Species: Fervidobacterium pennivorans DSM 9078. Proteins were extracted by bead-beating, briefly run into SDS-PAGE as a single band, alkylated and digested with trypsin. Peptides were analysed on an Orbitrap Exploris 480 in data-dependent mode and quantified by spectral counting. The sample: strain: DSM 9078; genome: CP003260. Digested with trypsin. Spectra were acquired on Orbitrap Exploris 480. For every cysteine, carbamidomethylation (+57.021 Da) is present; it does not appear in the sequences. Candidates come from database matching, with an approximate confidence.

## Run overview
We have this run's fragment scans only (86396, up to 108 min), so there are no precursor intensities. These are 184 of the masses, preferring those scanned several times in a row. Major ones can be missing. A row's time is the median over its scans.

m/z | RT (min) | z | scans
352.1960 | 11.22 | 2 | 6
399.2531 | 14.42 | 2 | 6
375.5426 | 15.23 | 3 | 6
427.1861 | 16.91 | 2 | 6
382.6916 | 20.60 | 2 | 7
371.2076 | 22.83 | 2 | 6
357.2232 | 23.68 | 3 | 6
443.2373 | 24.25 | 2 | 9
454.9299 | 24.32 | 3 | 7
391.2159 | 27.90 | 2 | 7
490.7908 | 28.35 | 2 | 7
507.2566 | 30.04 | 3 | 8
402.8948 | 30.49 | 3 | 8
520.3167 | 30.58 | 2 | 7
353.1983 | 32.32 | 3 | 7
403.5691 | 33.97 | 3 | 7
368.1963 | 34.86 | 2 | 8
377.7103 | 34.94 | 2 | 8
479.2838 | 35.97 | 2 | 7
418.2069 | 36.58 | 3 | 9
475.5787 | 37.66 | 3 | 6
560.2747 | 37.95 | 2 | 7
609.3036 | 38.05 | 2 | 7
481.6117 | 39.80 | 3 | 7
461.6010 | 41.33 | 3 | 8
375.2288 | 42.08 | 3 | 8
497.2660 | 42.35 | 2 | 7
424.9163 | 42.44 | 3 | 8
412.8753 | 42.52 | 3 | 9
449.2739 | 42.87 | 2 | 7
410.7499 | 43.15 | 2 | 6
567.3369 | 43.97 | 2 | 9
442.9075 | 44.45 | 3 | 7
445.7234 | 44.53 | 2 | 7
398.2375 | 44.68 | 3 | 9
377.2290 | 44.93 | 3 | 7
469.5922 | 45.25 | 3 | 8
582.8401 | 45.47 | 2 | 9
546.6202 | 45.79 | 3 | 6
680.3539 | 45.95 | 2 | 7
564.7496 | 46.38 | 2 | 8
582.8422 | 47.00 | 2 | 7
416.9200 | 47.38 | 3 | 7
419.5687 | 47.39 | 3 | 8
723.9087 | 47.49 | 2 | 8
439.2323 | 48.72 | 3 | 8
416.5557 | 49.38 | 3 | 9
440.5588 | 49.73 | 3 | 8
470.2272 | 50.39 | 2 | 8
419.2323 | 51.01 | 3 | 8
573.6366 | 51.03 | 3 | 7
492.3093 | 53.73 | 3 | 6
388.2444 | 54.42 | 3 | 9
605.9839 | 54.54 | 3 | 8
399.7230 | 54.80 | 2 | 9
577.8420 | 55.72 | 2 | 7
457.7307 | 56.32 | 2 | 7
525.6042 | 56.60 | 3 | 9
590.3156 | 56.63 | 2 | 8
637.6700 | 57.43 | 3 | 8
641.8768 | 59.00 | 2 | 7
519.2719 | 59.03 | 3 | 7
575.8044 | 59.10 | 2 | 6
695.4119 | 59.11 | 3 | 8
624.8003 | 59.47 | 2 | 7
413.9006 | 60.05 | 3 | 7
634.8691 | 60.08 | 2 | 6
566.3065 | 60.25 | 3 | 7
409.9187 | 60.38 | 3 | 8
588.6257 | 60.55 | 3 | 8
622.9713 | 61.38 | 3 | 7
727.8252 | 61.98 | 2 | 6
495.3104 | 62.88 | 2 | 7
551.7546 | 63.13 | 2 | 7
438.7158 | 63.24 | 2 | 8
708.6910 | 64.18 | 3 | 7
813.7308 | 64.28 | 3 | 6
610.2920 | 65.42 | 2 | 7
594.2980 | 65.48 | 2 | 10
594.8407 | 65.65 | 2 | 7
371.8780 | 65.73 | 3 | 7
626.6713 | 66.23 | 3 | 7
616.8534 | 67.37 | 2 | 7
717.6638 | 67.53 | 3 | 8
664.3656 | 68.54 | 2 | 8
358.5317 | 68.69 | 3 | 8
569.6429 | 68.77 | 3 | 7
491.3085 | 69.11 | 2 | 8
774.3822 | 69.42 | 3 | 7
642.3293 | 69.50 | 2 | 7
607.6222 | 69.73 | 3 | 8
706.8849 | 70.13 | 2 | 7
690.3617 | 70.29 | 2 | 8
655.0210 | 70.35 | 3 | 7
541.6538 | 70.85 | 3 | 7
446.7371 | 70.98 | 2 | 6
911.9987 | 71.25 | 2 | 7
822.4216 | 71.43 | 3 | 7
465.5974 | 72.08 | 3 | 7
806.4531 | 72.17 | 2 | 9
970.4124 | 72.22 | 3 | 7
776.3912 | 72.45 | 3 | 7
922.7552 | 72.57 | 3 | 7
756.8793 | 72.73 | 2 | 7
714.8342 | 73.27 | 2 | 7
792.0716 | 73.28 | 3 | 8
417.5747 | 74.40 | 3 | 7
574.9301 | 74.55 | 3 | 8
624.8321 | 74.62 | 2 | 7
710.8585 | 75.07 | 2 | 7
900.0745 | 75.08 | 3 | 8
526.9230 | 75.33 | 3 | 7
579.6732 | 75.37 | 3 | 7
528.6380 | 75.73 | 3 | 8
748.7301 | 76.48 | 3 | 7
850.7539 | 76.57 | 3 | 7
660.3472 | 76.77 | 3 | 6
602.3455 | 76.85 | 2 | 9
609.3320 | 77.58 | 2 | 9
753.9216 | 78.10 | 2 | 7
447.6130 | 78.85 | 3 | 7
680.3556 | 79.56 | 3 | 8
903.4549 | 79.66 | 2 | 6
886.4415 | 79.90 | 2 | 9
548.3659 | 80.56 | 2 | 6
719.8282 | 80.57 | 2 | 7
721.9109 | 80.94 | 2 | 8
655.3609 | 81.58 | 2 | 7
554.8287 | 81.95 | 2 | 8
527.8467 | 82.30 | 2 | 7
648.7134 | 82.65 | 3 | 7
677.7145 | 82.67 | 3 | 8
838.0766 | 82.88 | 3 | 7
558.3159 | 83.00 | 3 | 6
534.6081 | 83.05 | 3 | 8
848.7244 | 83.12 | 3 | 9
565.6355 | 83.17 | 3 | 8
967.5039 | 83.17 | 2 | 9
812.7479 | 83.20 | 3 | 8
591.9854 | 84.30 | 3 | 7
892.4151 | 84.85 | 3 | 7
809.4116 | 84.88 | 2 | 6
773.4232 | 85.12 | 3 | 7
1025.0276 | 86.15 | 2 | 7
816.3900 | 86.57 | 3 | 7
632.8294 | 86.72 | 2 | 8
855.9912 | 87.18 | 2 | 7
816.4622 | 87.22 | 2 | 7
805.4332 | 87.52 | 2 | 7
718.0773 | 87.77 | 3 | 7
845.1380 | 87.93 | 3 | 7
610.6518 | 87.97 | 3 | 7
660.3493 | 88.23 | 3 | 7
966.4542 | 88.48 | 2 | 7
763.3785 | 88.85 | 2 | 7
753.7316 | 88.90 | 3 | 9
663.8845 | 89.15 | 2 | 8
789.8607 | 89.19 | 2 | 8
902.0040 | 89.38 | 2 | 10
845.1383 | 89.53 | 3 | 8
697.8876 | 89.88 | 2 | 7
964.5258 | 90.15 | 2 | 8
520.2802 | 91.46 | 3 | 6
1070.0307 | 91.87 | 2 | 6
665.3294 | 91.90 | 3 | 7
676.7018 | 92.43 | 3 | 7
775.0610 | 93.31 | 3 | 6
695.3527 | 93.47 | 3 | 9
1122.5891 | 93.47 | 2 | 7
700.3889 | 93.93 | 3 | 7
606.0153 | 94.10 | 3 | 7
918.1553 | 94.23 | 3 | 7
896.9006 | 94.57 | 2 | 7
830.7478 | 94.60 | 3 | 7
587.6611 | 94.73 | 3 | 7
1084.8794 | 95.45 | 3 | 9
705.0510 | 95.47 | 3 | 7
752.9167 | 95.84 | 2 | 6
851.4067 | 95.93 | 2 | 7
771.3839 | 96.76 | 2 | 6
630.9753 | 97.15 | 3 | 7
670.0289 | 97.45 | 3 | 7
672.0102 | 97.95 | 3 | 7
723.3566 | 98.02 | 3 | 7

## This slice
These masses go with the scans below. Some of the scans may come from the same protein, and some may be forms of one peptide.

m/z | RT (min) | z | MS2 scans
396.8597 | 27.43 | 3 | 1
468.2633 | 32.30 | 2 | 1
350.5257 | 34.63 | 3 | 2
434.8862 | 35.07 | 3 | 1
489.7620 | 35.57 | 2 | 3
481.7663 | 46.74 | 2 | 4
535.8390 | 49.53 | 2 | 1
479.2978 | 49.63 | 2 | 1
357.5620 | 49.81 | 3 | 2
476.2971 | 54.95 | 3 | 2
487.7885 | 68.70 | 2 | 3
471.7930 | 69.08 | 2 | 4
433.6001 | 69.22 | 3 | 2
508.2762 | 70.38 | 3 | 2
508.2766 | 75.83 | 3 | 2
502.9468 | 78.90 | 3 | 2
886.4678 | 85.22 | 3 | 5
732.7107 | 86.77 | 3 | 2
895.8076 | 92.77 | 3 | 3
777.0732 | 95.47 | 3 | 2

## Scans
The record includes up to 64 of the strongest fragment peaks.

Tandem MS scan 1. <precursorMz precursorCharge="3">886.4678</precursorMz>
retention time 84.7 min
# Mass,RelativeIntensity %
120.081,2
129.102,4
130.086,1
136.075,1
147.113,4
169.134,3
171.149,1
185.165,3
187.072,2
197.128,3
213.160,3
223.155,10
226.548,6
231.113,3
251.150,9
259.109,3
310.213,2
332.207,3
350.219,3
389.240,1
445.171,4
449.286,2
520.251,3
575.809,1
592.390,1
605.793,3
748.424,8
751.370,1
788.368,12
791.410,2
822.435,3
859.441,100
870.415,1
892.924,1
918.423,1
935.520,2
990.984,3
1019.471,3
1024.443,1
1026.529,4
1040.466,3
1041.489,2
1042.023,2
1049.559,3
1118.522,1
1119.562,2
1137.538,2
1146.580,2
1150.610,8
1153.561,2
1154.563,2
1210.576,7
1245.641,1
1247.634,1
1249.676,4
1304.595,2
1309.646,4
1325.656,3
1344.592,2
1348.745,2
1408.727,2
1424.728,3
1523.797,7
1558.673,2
Fragment assignments: 1150.610: y10 | 1210.576: b11 | 1249.676: y11 | 129.102: y1-H2O | 1309.646: b12 | 147.113: y1 | 213.160: b2 | 1049.559: y9 | 822.435: y7 | 605.793: b11(2+) | 185.165: a2 | 1040.466: b9 | 120.081: immonium F | 935.520: y8 | 1348.745: y12 | 1154.563: b10 13C | 1146.580: b11-CH4SO | 1153.561: b10 | 575.809: y10(2+) | 130.086: y1-NH3 | 1247.634: b23-NH3(2+) | 1245.641: b12-CH4SO
Plausible peptides: {"VLLDAHM[Oxidation]DEIGVVVTNIDDKGFLK": 0.99}
From: Peptidase family protein (Ferpe_1936, H9UEP2)

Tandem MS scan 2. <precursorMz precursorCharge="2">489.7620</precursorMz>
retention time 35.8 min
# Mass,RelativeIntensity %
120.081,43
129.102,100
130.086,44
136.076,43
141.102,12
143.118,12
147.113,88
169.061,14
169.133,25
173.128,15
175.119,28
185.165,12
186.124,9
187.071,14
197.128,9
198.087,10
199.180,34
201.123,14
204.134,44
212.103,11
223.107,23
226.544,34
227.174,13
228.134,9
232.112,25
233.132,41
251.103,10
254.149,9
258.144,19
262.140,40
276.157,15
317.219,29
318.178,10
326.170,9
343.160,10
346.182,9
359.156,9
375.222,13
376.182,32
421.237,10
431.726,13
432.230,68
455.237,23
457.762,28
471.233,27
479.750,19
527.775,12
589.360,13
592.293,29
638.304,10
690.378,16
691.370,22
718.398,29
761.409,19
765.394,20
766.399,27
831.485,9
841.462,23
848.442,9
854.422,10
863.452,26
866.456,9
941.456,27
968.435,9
Fragment assignments: 129.102: y1-H2O | 147.113: y1 | 130.086: y1-NH3 | 233.132: a2 | 718.398: y6 | 457.762: precursor-CH4SO(2+) | 258.144: y2-H2O | 276.157: y2 | 589.360: y5 | 375.222: y3 | 831.485: y7 | 326.170: b3-CH4SO | 197.128: b2-CH4SO
Plausible peptides: {"M[Oxidation]LETLVEK": 0.99}
From: Peptidase family protein (Ferpe_1936, H9UEP2)
Another precursor seems to contribute: EGLIISYVHHNGK (3+, m/z 489.60): 187.071: b2 | 204.134: y2 | 318.178: y3 | 455.237: y4 | 592.293: y5 | 941.456: y8

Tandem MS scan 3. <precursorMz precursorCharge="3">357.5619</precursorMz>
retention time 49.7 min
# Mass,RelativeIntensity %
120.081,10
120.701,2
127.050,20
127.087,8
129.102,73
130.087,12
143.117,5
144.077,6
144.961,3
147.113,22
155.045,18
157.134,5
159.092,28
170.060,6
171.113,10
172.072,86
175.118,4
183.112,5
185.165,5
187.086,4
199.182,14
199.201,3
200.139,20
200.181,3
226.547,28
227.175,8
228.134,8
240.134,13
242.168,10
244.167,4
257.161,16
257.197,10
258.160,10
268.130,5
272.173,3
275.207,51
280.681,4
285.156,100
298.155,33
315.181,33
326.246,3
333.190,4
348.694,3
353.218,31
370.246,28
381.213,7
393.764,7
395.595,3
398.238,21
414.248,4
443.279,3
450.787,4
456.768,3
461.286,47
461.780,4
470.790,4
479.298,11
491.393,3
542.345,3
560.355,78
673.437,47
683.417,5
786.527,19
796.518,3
Fragment assignments: 285.156: b3 | 172.072: int GN | 560.355: y4 | 129.102: y1-H2O | 275.207: y2 | 673.437: y5 | 461.286: y3 | 315.181: int WK | 370.246: a4 | 159.092: immonium W | 147.113: y1 | 398.238: b4 | 200.139: int NL-CO | 786.527: y6 | 257.161: a3 | 199.182: int LI-CO | 130.087: y1-NH3 | 479.298: y8(2+) | 257.197: y2-H2O | 171.113: b2 | 227.175: int LI | 228.134: int NL | 381.213: b4-NH3 | 393.764: y6(2+) | 144.077: int GN-CO | 143.117: a2 | 268.130: b3-NH3 | 280.681: y4(2+) | 450.787: y7(2+) | 414.248: int VWK | 443.279: y3-H2O | 542.345: y4-H2O | 326.246: int LIV
Plausible peptides: {"IGNLIVWKK": 0.99}
From: Peptidase family protein (Ferpe_1936, H9UEP2)

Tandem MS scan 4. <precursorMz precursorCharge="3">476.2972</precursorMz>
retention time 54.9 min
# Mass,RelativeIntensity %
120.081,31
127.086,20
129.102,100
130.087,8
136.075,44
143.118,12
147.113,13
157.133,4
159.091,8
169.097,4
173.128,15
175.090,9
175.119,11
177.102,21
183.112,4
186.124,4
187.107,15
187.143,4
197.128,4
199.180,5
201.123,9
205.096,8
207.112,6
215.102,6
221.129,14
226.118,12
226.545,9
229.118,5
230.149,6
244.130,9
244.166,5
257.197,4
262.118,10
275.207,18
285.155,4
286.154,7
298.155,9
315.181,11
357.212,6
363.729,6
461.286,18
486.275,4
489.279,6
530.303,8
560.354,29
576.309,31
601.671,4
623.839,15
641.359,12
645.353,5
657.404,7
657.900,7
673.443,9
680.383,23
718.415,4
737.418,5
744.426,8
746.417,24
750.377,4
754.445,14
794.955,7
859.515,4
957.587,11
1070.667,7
Against scan 3, the neutral mass is about 356.21 Da heavier. Recurring here: that scan's y1, y2, y3, y4 and y5. Moved by the same mass, divided by the ion's charge: scan 3's b3 to 641.359 (b6 here), b4 to 754.445 (b7 here), y8(2+) to 657.404 (y11(2+) here).
Fragment assignments: 129.102: y1-H2O | 560.354: y4 | 275.207: y2 | 461.286: y3 | 754.445: b7 | 147.113: y1 | 641.359: b6 | 957.587: y8 | 673.443: y5 | 201.123: a2 | 130.087: y1-NH3 | 159.091: immonium W | 1070.667: y9 | 657.900: y11(2+) 13C | 657.404: y11(2+) | 357.212: b3 | 737.418: b7-NH3 | 229.118: b2 | 257.197: y2-H2O | 285.155: int IGN
Plausible peptides: {"IDKIGNLIVWKK": 0.99}
From: Peptidase family protein (Ferpe_1936, H9UEP2)

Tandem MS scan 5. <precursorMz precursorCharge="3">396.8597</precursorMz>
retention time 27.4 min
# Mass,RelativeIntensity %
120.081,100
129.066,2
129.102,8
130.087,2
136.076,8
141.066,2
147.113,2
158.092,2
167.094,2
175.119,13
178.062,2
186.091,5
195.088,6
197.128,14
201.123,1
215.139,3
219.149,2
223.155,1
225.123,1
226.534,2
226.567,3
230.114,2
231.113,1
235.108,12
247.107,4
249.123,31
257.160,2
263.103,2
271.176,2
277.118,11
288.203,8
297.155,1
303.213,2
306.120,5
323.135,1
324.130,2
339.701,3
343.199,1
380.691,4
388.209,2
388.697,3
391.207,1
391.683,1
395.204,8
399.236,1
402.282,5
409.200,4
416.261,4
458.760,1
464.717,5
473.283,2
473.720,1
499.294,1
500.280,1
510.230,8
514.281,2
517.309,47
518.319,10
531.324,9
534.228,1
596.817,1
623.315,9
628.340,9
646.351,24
Fragment assignments: 175.119: y1 | 623.315: y5 | 136.076: immonium Y | 510.230: y4 | 395.204: y3 | 464.717: y8-H2O(2+) | 380.691: y6(2+) | 247.107: y4-NH3(2+) | 409.200: y7(2+) | 215.139: a2 | 158.092: y1-NH3 | 473.720: y8(2+) | 225.123: b2-H2O
Plausible peptides: {"ELEGHIDGYR": 0.99}
From: Peptidase family protein (Ferpe_1936, H9UEP2)

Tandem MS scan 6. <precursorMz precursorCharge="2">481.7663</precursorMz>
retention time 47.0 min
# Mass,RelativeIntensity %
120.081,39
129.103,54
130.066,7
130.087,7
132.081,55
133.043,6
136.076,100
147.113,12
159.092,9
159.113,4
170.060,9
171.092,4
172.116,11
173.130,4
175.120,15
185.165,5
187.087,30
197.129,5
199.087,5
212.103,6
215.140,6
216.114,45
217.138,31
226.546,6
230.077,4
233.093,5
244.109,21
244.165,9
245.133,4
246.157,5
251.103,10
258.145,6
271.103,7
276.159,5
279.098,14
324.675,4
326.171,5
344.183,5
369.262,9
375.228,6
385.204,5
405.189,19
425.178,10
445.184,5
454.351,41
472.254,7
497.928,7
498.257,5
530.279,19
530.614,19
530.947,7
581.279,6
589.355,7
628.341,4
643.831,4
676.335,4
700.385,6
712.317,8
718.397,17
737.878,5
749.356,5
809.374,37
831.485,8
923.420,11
Compared with scan 2, the neutral mass is about 15.99 Da lighter. The peaks in common include scan 2's y1, y2, y3, y5, y6 and y7.
Fragment assignments: 129.103: y1-H2O | 217.138: a2 | 718.397: y6 | 147.113: y1 | 831.485: y7 | 130.087: y1-NH3 | 589.355: y5 | 700.385: y6-H2O | 258.145: y2-H2O | 375.228: y3 | 276.159: y2 | 245.133: b2
Plausible peptides: {"MLETLVEK": 0.90}
From: Peptidase family protein (Ferpe_1936, H9UEP2)

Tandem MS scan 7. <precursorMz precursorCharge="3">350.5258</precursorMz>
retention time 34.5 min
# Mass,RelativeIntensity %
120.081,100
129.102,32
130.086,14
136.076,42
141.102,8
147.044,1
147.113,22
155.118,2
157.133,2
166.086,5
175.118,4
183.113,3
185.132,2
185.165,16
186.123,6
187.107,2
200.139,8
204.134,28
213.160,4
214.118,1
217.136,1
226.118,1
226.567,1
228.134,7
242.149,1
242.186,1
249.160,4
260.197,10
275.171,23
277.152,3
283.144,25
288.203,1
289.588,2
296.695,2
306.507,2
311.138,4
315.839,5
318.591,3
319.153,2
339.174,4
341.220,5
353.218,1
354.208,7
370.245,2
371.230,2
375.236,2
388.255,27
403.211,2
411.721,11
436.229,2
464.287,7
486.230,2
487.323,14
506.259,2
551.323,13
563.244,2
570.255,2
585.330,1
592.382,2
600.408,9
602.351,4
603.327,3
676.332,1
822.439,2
Fragment assignments: 120.081: immonium F | 129.102: y1-H2O | 204.134: y3(2+) | 147.113: y1 | 130.086: y1-NH3 | 411.721: y7(2+) | 260.197: y2 | 200.139: a2 | 228.134: b2 | 354.208: y6(2+) | 464.287: y4 | 186.123: int KG | 592.382: y5 | 296.695: y5(2+) | 403.211: y7-NH3(2+) | 822.439: y7 | 242.186: y2-H2O
Plausible peptides: {"NIDDKGFLK": 0.99}
From: Peptidase family protein (Ferpe_1936, H9UEP2)

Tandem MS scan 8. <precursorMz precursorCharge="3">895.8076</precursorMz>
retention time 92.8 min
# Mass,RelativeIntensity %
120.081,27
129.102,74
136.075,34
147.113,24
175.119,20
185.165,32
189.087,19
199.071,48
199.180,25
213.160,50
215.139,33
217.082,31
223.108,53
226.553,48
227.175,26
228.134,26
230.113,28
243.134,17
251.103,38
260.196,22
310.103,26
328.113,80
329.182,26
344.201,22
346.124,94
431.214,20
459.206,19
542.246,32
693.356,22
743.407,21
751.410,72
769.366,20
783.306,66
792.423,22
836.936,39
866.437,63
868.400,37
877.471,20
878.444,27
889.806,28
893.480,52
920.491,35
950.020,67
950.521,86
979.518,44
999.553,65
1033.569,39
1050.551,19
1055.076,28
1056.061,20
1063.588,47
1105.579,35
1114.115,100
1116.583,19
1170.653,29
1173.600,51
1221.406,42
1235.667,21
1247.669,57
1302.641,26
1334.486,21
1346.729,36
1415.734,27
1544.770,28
Fragment assignments: 1114.115: y19(2+) | 346.124: b3 | 950.521: y16(2+) 13C | 328.113: b3-H2O | 129.102: y1-H2O | 751.410: y6 | 950.020: y16(2+) | 999.553: y17(2+) | 866.437: y7 | 893.480: y15(2+) | 1173.600: y10 | 213.160: int VI | 199.071: b2-H2O | 1063.588: y18(2+) | 979.518: y8 | 836.936: y14(2+) | 136.075: immonium Y | 215.139: int IT | 542.246: b5-H2O | 185.165: int VI-CO | 217.082: b2 | 1170.653: y20(2+) | 1055.076: y18-NH3(2+) | 1544.770: y13 | 889.806: precursor-H2O(3+) | 230.113: int TQ | 1415.734: y12 | 227.175: int IL | 228.134: int QV | 1302.641: y11 | 329.182: int TQV | 199.180: int IL-CO | 147.113: y1 | 769.366: b7-H2O | 431.214: a4 | 459.206: b4 | 189.087: a2 | 1116.583: y9 | 243.134: int EI
Plausible peptides: {"ESEITQVILKELEGHIDGYRIDK": 0.99}
From: Peptidase family protein (Ferpe_1936, H9UEP2)

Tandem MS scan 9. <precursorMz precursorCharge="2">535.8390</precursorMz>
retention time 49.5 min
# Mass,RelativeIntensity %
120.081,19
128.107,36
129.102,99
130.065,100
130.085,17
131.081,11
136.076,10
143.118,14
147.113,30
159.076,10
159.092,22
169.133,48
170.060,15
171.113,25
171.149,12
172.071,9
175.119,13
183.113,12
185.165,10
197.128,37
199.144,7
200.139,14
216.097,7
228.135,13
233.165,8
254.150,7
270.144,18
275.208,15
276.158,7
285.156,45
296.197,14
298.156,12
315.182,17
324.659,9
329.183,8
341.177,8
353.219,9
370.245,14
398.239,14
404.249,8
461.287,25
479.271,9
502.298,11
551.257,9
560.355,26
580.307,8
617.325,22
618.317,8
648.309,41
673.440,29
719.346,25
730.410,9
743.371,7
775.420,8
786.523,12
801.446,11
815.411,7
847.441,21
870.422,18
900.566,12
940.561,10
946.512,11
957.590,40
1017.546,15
The same neutral mass as scan 3, at another charge and at about the same time. The peaks in common include scan 3's b3, b4, y1, y2, y3, y4, y5 and y6.
Fragment assignments: 129.102: y1-H2O | 285.156: b3 | 957.590: y8 | 147.113: y1 | 673.440: y5 | 560.355: y4 | 171.113: b2 | 461.287: y3 | 159.092: immonium W | 130.085: y1-NH3 | 275.208: y2 | 143.118: a2 | 370.245: a4 | 398.239: b4 | 786.523: y6 | 900.566: y7 | 940.561: y8-NH3
Plausible peptides: {"IGNLIVWKK": 0.99}
From: Peptidase family protein (Ferpe_1936, H9UEP2)
Another precursor seems to contribute: GTLNTVAVKAPGFGDR (3+, m/z 534.96): 159.076: b2 | 175.119: y1 | 551.257: y5 | 648.309: y6 | 719.346: y7 | 847.441: y8 | 946.512: y9 | 1017.546: y10

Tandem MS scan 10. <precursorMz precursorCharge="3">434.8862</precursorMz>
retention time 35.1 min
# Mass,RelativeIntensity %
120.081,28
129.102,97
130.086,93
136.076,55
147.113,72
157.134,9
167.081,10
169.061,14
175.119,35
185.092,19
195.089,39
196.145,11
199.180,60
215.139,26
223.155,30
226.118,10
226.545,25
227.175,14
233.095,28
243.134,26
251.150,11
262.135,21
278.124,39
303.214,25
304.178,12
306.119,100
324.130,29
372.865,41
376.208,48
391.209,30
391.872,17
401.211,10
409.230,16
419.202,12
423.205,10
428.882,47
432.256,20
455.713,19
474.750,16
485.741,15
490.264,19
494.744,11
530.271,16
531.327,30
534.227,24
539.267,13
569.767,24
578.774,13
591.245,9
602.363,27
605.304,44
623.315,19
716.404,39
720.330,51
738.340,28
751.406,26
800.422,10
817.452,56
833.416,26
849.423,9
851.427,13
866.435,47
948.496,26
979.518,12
Relative to scan 8, the neutral mass is about 1382.76 Da lighter. Recurring here: scan 8's y1, y6, y7 and y8.
Fragment assignments: 306.119: b3-H2O | 129.102: y1-H2O | 130.086: y1-NH3 | 147.113: y1 | 136.076: immonium Y | 376.208: y6(2+) | 428.882: precursor-H2O(3+) | 866.435: y7 | 372.865: y9(3+) | 531.327: y4 | 324.130: b3 | 751.406: y6 | 569.767: b10-H2O(2+) | 534.227: b5-H2O | 490.264: y8(2+) | 455.713: b8-H2O(2+) | 391.872: y10(3+) | 169.061: b2-H2O | 578.774: b10(2+) | 979.518: y8 | 419.202: b4-H2O
Plausible peptides: {"EGHIDGYRIDK": 0.99}
From: Peptidase family protein (Ferpe_1936, H9UEP2)

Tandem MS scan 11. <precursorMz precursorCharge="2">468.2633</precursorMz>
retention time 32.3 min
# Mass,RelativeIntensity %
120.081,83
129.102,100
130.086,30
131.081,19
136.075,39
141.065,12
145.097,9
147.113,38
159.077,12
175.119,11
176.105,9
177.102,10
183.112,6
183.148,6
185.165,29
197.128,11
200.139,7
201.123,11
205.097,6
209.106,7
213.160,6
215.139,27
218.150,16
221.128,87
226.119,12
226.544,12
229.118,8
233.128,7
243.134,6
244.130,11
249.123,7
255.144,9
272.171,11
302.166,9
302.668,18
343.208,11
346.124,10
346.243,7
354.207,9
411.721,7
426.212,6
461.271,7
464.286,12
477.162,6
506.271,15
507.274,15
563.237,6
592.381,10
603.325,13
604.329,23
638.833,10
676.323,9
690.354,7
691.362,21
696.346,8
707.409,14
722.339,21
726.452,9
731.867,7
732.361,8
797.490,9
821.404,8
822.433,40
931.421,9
Relative to scan 7, this peptide measures about 114.04 Da lighter. Recurring here: scan 7's y1, y4, y5, y6(2+), y7 and y7(2+).
Fragment assignments: 129.102: y1-H2O | 120.081: immonium F | 822.433: y7 | 147.113: y1 | 130.086: y1-NH3 | 707.409: y6 | 464.286: y4 | 201.123: a2 | 592.381: y5 | 354.207: y6(2+) | 676.323: b6 | 229.118: b2 | 411.721: y7(2+)
Plausible peptides: {"IDDKGFLK": 0.99}
From: Peptidase family protein (Ferpe_1936, H9UEP2)

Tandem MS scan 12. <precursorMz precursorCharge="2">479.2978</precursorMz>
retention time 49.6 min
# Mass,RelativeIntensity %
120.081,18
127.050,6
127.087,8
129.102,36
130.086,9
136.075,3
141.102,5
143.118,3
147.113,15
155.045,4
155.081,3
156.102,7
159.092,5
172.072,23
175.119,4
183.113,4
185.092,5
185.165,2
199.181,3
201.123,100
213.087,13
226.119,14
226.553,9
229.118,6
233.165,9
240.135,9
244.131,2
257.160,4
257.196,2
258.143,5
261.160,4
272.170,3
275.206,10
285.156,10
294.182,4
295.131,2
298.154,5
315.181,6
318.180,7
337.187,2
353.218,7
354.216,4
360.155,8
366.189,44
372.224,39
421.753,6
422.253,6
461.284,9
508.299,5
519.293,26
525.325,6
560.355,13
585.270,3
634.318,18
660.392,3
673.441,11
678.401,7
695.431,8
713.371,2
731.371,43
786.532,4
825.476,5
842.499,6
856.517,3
Relative to scan 9, the neutral mass is about 113.08 Da lighter. Shared peaks include scan 9's y1, y2, y3, y4, y5 and y6. Moved by the same mass: scan 9's b3 to 172.072 (b2 here), b4 to 285.156 (b3 here).
Fragment assignments: 129.102: y1-H2O | 172.072: b2 | 147.113: y1 | 560.355: y4 | 673.441: y5 | 275.206: y2 | 285.156: b3 | 130.086: y1-NH3 | 461.284: y3 | 159.092: immonium W | 155.045: b2-NH3 | 257.160: a3 | 786.532: y6 | 272.170: y4-NH3(2+) | 257.196: y2-H2O
Plausible peptides: {"GNLIVWKK": 0.99}
From: Peptidase family protein (Ferpe_1936, H9UEP2)

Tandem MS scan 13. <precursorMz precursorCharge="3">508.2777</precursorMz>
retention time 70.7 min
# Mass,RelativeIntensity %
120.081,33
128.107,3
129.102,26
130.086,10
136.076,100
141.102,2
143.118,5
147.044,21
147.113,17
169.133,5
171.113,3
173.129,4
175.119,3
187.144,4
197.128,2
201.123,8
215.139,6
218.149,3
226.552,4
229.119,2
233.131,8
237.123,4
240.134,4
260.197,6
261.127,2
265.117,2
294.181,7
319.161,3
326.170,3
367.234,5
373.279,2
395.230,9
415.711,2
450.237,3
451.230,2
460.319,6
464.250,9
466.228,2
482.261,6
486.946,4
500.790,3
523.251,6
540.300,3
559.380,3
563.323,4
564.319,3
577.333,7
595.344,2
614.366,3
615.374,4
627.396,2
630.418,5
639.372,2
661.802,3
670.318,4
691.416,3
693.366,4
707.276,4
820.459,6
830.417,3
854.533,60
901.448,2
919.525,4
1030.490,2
Against scan 2, this peptide measures about 544.30 Da heavier. Shared peaks include scan 2's y1. Moved by the same mass: scan 2's y2 to 820.459 (y7 here), y3 to 919.525 (y8 here).
Fragment assignments: 129.102: y1-H2O | 147.113: y1 | 130.086: y1-NH3 | 201.123: y2-NH3 | 233.131: a2 | 820.459: y7 | 563.323: y5 | 919.525: y8 | 486.946: precursor-CH4SO(3+) | 218.149: y2 | 450.237: y4 | 326.170: b3-CH4SO | 691.416: y6 | 540.300: b5-CH4SO | 197.128: b2-CH4SO | 639.372: b6-CH4SO | 261.127: b2
Plausible peptides: {"M[Oxidation]LETLVEKLTMAK": 0.90}
From: Peptidase family protein (Ferpe_1936, H9UEP2)

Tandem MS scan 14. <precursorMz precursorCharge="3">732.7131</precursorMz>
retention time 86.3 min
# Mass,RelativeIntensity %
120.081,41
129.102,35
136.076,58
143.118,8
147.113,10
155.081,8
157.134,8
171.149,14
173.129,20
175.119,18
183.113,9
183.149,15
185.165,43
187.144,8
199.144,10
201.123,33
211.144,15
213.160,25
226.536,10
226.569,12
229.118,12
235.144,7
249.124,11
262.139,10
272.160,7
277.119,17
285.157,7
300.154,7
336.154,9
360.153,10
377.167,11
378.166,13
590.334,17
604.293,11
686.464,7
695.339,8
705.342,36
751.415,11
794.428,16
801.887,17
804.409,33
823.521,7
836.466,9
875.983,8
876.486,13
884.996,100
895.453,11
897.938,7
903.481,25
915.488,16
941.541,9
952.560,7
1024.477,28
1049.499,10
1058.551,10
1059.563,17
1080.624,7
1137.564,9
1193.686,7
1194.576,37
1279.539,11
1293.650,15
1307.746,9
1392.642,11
Fragment assignments: 185.165: a2 | 1194.576: b11 | 705.342: y6 | 129.102: y1-H2O | 804.409: y7 | 1024.477: b9 | 213.160: b2 | 903.481: y8 | 1059.563: y10 | 1293.650: b12 | 377.167: y3 | 604.293: y5 | 147.113: y1 | 262.139: y2 | 1137.564: b10 | 300.154: int LDA
Plausible peptides: {"VLLDAHMDEIGVVVTNIDDK": 0.99}
From: Peptidase family protein (Ferpe_1936, H9UEP2)

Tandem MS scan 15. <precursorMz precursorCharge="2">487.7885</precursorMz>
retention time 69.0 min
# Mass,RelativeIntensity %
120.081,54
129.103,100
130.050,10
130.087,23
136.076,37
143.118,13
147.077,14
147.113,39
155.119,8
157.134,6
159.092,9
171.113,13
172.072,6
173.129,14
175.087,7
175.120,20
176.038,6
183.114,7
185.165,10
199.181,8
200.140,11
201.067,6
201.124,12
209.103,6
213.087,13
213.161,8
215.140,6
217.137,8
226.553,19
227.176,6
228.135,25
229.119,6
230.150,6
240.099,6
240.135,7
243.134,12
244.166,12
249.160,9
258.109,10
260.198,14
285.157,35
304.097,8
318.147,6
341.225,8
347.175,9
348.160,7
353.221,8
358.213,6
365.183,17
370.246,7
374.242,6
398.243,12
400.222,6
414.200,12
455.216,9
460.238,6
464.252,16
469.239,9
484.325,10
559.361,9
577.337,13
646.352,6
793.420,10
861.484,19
Against scan 9, this peptide measures about 96.10 Da lighter. Recurring here: that scan's b2, b3, b4 and y1. Shifted by that mass: that scan's y3 to 365.183 (y2 here), y4 to 464.252 (y3 here), y5 to 577.337 (y4 here), y8 to 861.484 (y7 here).
Fragment assignments: 129.103: y1-H2O | 147.113: y1 | 285.157: b3 | 130.087: y1-NH3 | 861.484: y7 | 365.183: y2 | 464.252: y3 | 143.118: a2 | 577.337: y4 | 171.113: b2 | 398.243: b4 | 159.092: immonium W | 347.175: y2-H2O | 370.246: a4 | 348.160: y2-NH3
Plausible peptides: {"IGNLIVW[Dioxidation]K": 0.90}
From: Peptidase family protein (Ferpe_1936, H9UEP2)

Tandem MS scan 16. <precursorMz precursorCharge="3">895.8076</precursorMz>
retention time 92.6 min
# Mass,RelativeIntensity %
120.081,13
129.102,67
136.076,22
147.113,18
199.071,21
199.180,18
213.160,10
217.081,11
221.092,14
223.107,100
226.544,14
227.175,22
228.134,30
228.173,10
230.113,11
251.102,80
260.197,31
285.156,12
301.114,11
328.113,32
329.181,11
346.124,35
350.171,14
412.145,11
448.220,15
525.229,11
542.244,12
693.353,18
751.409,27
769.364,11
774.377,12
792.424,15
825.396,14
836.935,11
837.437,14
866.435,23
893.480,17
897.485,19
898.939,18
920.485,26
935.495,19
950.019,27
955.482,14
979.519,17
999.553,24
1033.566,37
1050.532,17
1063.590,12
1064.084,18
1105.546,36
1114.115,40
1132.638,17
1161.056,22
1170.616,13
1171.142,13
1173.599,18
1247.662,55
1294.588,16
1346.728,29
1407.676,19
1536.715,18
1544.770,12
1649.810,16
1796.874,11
Same precursor as scan 8 and at about the same time. Recurring here: scan 8's y10, y13, y14(2+), y15(2+), y16(2+), y17(2+), y18(2+) and y19(2+).
Fragment assignments: 129.102: y1-H2O | 1114.115: y19(2+) | 346.124: b3 | 328.113: b3-H2O | 751.409: y6 | 950.019: y16(2+) | 999.553: y17(2+) | 866.435: y7 | 136.076: immonium Y | 199.071: b2-H2O | 1173.599: y10 | 147.113: y1 | 1064.084: y18(2+) 13C | 893.480: y15(2+) | 979.519: y8 | 837.437: y14(2+) 13C | 1063.590: y18(2+) | 1544.770: y13 | 542.244: b5-H2O | 836.935: y14(2+) | 769.364: b7-H2O | 217.081: b2 | 329.181: int TQV
Plausible peptides: {"ESEITQVILKELEGHIDGYRIDK": 0.99}
From: Peptidase family protein (Ferpe_1936, H9UEP2)
Another precursor seems to contribute: SYVQGNELFLEIEDDGRGLEFEK (3+, m/z 896.43): 251.102: b2 | 350.171: b3 | 935.495: y8 | 1294.588: y11 | 1407.676: y12 | 1536.715: y13 | 1649.810: y14 | 1796.874: y15

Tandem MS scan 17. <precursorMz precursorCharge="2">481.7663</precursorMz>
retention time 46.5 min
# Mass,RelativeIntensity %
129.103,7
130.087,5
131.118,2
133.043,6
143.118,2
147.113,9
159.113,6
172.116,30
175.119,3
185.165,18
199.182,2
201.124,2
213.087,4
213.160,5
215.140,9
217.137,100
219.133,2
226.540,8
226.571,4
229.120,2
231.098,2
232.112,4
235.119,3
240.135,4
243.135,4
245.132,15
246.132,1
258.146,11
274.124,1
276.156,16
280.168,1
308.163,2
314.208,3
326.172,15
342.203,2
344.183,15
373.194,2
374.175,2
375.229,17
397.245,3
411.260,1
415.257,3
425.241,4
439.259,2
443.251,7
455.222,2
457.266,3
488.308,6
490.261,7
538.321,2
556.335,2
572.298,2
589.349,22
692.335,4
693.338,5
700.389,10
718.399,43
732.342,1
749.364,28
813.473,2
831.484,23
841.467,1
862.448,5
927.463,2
The same precursor as scan 6. The peaks in common include that scan's b2, y1, y2, y3, y6 and y7.
Fragment assignments: 217.137: a2 | 718.399: y6 | 831.484: y7 | 185.165: int LV-CO | 375.229: y3 | 276.156: y2 | 344.183: int LET | 326.172: int LET-H2O | 245.132: b2 | 258.146: y2-H2O | 700.389: y6-H2O | 215.140: int TL | 147.113: y1 | 443.251: int ETLV | 129.103: y1-H2O | 488.308: y4 | 213.160: int LV | 130.087: y1-NH3 | 243.135: int LE | 213.087: int ET-H2O | 457.266: int LETL | 314.208: int TLV | 374.175: b3 | 229.120: int VE | 231.098: int ET | 342.203: int LVE | 813.473: y7-H2O | 201.124: int VE-CO
Plausible peptides: {"MLETLVEK": 0.99}
From: Peptidase family protein (Ferpe_1936, H9UEP2)

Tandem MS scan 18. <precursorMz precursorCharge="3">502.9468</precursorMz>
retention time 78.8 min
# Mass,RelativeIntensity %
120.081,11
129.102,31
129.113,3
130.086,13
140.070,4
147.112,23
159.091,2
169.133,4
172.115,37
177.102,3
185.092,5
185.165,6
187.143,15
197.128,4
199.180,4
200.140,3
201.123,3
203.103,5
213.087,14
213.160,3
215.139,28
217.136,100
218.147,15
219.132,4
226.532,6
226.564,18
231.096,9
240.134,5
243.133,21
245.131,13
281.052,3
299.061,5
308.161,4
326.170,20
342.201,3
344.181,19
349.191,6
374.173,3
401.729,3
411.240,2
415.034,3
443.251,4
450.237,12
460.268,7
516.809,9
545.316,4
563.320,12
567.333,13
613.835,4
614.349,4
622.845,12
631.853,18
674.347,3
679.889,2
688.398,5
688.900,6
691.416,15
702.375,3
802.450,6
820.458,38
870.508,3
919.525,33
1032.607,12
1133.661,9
Compared with scan 13, the neutral mass is about 15.99 Da lighter. Shared peaks include that scan's y1, y2, y4, y5, y6, y7 and y8. Moved by the same mass: that scan's b2 to 245.131.
Fragment assignments: 217.136: a2 | 820.458: y7 | 919.525: y8 | 129.102: y1-H2O | 215.139: int TL | 147.112: y1 | 243.133: int LE | 326.170: int LET-H2O | 344.181: int LET | 631.853: y11(2+) | 218.147: y2 | 691.416: y6 | 187.143: int TL-CO | 213.087: int ET-H2O | 245.131: b2 | 567.333: y10(2+) | 130.086: y1-NH3 | 563.320: y5 | 1032.607: y9 | 622.845: y11-H2O(2+) | 450.237: y4 | 231.096: int ET | 1133.661: y10 | 516.809: y9(2+) | 460.268: y8(2+) | 688.900: y12(2+) 13C | 349.191: y3 | 185.165: int LV-CO | 802.450: y7-H2O | 203.103: int ET-CO | 688.398: y12(2+) | 545.316: y5-H2O | 443.251: int ETLV | 197.128: int TL-H2O | 200.140: y2-H2O | 201.123: y2-NH3 | 213.160: int LV | 401.729: y7-H2O(2+) | 374.173: b3 | 342.201: int LVE | 679.889: y12-NH3(2+)
Plausible peptides: {"MLETLVEKLTMAK": 0.99}
From: Peptidase family protein (Ferpe_1936, H9UEP2)

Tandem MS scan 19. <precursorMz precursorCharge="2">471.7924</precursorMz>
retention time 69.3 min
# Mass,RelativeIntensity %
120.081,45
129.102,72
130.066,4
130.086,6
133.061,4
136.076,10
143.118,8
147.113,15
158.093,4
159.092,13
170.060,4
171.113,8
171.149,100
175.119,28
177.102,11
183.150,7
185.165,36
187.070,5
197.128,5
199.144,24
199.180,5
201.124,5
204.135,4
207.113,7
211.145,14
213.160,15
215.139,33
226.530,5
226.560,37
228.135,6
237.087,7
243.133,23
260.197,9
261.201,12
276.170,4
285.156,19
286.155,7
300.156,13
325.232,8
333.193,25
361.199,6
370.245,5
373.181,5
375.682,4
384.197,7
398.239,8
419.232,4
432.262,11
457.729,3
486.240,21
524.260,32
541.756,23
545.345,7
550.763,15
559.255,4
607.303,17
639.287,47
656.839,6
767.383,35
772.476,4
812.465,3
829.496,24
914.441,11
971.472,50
Compared with scan 15, this peptide measures about 31.99 Da lighter. The peaks in common include that scan's b2, b3, b4 and y1. Moved by the same mass: that scan's y2 to 333.193, y3 to 432.262, y4 to 545.345, y7 to 829.496.
Fragment assignments: 129.102: y1-H2O | 333.193: y2 | 829.496: y7 | 285.156: b3 | 147.113: y1 | 159.092: immonium W | 432.262: y3 | 171.113: b2 | 398.239: b4 | 143.118: a2 | 545.345: y4 | 130.086: y1-NH3 | 370.245: a4 | 772.476: y6 | 812.465: y7-NH3
Plausible peptides: {"IGNLIVWK": 0.90}
From: Peptidase family protein (Ferpe_1936, H9UEP2)
Another precursor seems to contribute: VVLEGFKDYWR (3+, m/z 471.25): 175.119: y1 | 199.144: b2 | 361.199: y2 | 524.260: y3 | 639.287: y4 | 767.383: y5 | 971.472: y7

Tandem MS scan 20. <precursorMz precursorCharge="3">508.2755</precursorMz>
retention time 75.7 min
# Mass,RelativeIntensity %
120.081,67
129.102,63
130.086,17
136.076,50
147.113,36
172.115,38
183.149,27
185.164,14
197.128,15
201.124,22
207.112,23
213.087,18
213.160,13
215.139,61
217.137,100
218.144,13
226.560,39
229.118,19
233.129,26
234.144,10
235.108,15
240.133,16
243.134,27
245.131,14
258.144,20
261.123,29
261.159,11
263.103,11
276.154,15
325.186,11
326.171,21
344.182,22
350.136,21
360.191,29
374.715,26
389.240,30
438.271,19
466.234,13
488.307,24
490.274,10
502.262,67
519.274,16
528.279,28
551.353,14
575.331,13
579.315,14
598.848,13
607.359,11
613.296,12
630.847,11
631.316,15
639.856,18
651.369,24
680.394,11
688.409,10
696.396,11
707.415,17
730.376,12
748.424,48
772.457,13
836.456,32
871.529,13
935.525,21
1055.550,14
Against scan 18, this peptide measures about 15.99 Da heavier. Recurring here: that scan's b2 and y1. Moved by the same mass: scan 18's y4 to 466.234, y5 to 579.315, y6 to 707.415, y7 to 836.456, y8 to 935.525.
Fragment assignments: 217.137: a2 | 129.102: y1-H2O | 147.113: y1 | 836.456: y7 | 201.124: y2-NH3 | 344.182: int LET | 935.525: y8 | 326.171: int LET-H2O | 639.856: y11(2+) | 130.086: y1-NH3 | 707.415: y6 | 579.315: y5 | 245.131: b2 | 466.234: y4 | 871.529: y8-CH4SO | 575.331: y10(2+) | 772.457: y7-CH4SO | 696.396: y12(2+) | 630.847: y11-H2O(2+) | 490.274: int KLTM[Oxidation]
Plausible peptides: {"MLETLVEKLTM[Oxidation]AK": 0.90}
From: Peptidase family protein (Ferpe_1936, H9UEP2)

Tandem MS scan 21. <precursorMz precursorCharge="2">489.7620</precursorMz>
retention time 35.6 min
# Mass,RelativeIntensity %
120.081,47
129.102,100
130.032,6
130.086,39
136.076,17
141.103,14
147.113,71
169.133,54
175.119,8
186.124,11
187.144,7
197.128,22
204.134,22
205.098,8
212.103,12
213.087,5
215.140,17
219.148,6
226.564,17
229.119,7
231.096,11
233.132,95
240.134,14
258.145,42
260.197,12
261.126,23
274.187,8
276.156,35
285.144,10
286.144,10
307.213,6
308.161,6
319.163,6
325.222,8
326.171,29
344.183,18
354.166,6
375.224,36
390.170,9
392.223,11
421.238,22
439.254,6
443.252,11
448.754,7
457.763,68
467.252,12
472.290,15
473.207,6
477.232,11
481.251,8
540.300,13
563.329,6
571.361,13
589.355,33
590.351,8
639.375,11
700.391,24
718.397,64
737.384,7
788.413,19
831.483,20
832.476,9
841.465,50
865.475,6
Same precursor as scan 2 and at about the same time. Recurring here: that scan's y1, y2, y3, y5, y6 and y7.
Fragment assignments: 129.102: y1-H2O | 233.132: a2 | 147.113: y1 | 457.763: precursor-CH4SO(2+) | 718.397: y6 | 258.145: y2-H2O | 130.086: y1-NH3 | 375.224: y3 | 276.156: y2 | 589.355: y5 | 326.171: b3-CH4SO | 700.391: y6-H2O | 261.126: b2 | 197.128: b2-CH4SO | 831.483: y7 | 344.183: int LET | 540.300: b5-CH4SO | 639.375: b6-CH4SO | 443.252: int ETLV | 390.170: b3 | 481.251: precursor-NH3(2+) | 473.207: b4-H2O
Plausible peptides: {"M[Oxidation]LETLVEK": 0.99}
From: Peptidase family protein (Ferpe_1936, H9UEP2)

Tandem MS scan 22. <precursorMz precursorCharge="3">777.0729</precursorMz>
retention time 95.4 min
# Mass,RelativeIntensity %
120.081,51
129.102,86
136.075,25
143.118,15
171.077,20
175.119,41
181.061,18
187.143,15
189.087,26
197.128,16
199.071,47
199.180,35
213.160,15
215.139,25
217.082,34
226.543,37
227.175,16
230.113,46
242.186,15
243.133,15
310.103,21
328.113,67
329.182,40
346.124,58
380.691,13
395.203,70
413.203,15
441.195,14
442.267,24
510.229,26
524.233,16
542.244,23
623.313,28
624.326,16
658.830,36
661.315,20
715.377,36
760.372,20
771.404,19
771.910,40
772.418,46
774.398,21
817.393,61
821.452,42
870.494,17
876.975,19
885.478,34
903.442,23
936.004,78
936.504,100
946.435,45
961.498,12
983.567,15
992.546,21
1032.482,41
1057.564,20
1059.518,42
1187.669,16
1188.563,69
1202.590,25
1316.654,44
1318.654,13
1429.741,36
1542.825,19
Relative to scan 8, the neutral mass is about 356.20 Da lighter. Recurring here: scan 8's b2 and b3. Moved by the same mass: that scan's y6 to 395.203 (y3 here), y7 to 510.229 (y4 here), y8 to 623.313 (y5 here), y9 to 760.372 (y6 here), y10 to 817.393 (y7 here).
Fragment assignments: 936.504: y16(2+) 13C | 936.004: y16(2+) | 395.203: y3 | 1188.563: y10 | 328.113: b3-H2O | 817.393: y7 | 346.124: b3 | 199.071: b2-H2O | 772.418: y13(2+) 13C | 230.113: int TQ | 946.435: y8 | 1316.654: y11 | 821.452: y14(2+) | 1059.518: y9 | 175.119: y1 | 771.910: y13(2+) | 329.182: int TQV | 658.830: y11(2+) | 715.377: y12(2+) | 1429.741: y12 | 199.180: int IL-CO | 217.082: b2 | 885.478: y15(2+) | 623.313: y5 | 189.087: a2 | 510.229: y4 | 215.139: int IT | 136.075: immonium Y | 442.267: int ITQV | 542.244: b5-H2O | 992.546: y17(2+) | 760.372: y6 | 1542.825: y13 | 197.128: int IT-H2O | 227.175: int IL | 243.133: int EI | 242.186: int LK | 187.143: int IT-CO | 213.160: int VI | 441.195: b4-H2O | 380.691: y6(2+)
Plausible peptides: {"ESEITQVILKELEGHIDGYR": 0.99}
From: Peptidase family protein (Ferpe_1936, H9UEP2)

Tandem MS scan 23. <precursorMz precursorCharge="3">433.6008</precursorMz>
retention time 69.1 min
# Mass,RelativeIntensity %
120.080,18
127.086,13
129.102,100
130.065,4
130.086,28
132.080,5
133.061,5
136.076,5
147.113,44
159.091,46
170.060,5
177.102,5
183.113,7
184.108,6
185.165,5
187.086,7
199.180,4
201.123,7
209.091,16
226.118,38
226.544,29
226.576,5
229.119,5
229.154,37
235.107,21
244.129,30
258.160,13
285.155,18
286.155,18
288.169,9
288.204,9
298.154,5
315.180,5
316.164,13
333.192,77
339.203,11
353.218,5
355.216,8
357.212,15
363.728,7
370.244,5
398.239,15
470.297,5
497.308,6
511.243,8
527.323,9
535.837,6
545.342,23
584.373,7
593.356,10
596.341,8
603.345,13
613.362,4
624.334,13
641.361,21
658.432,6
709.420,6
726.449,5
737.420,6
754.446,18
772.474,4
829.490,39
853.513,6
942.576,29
Against scan 4, this peptide measures about 128.09 Da lighter. Shared peaks include that scan's b2, b3, b6, b7 and y1. Shifted by that mass, divided by the ion's charge: scan 4's y3 to 333.192 (y2 here), y5 to 545.342 (y4 here), y8 to 829.490 (y7 here), y9 to 942.576 (y8 here), y11(2+) to 593.356 (y10(2+) here).
Fragment assignments: 129.102: y1-H2O | 333.192: y2 | 159.091: immonium W | 147.113: y1 | 829.490: y7 | 244.129: int DK | 942.576: y8 | 130.086: y1-NH3 | 545.342: y4 | 641.361: b6 | 754.446: b7 | 286.155: int VW | 285.155: int IGN | 398.239: int IGNL | 357.212: b3 | 316.164: y2-NH3 | 624.334: b6-NH3 | 258.160: int VW-CO | 339.203: b3-H2O | 593.356: y10(2+) | 527.323: b5 | 201.123: a2 | 535.837: y9(2+) | 737.420: b7-NH3 | 658.432: y5 | 470.297: b4 | 229.119: b2 | 726.449: a7 | 315.180: y2-H2O | 613.362: a6 | 772.474: y6
Plausible peptides: {"IDKIGNLIVWK": 0.99}
From: Peptidase family protein (Ferpe_1936, H9UEP2)

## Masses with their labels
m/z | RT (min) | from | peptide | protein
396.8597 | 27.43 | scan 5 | ELEGHIDGYR | Peptidase family protein (H9UEP2)
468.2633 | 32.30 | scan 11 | IDDKGFLK | Peptidase family protein (H9UEP2)
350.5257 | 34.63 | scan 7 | NIDDKGFLK | Peptidase family protein (H9UEP2)
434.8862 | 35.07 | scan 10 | EGHIDGYRIDK | Peptidase family protein (H9UEP2)
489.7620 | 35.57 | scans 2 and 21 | M[Oxidation]LETLVEK | Peptidase family protein (H9UEP2)
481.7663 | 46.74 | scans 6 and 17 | MLETLVEK | Peptidase family protein (H9UEP2)
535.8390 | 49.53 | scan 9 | IGNLIVWKK | Peptidase family protein (H9UEP2)
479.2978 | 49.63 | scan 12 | GNLIVWKK | Peptidase family protein (H9UEP2)
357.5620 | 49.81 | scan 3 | IGNLIVWKK | Peptidase family protein (H9UEP2)
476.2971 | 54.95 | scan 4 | IDKIGNLIVWKK | Peptidase family protein (H9UEP2)
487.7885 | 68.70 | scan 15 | IGNLIVW[Dioxidation]K | Peptidase family protein (H9UEP2)
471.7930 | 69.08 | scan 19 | IGNLIVWK | Peptidase family protein (H9UEP2)
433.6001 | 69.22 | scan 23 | IDKIGNLIVWK | Peptidase family protein (H9UEP2)
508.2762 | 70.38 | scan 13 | M[Oxidation]LETLVEKLTMAK | Peptidase family protein (H9UEP2)
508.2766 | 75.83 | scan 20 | MLETLVEKLTM[Oxidation]AK | Peptidase family protein (H9UEP2)
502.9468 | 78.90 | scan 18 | MLETLVEKLTMAK | Peptidase family protein (H9UEP2)
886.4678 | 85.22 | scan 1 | VLLDAHM[Oxidation]DEIGVVVTNIDDKGFLK | Peptidase family protein (H9UEP2)
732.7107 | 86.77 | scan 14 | VLLDAHMDEIGVVVTNIDDK | Peptidase family protein (H9UEP2)
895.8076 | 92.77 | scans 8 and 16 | ESEITQVILKELEGHIDGYRIDK | Peptidase family protein (H9UEP2)
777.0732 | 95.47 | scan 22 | ESEITQVILKELEGHIDGYR | Peptidase family protein (H9UEP2)

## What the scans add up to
- Scans 1, 2, 3, 4, 5, 6, 7, 8, 9, 10, 11, 12, 13, 14, 15, 16, 17, 18, 19, 20, 21, 22 and 23: 15 peptides of Peptidase family protein (Ferpe_1936, H9UEP2). These scans cover residues 1-13, 19-50 and 57-80 of its 335 residues.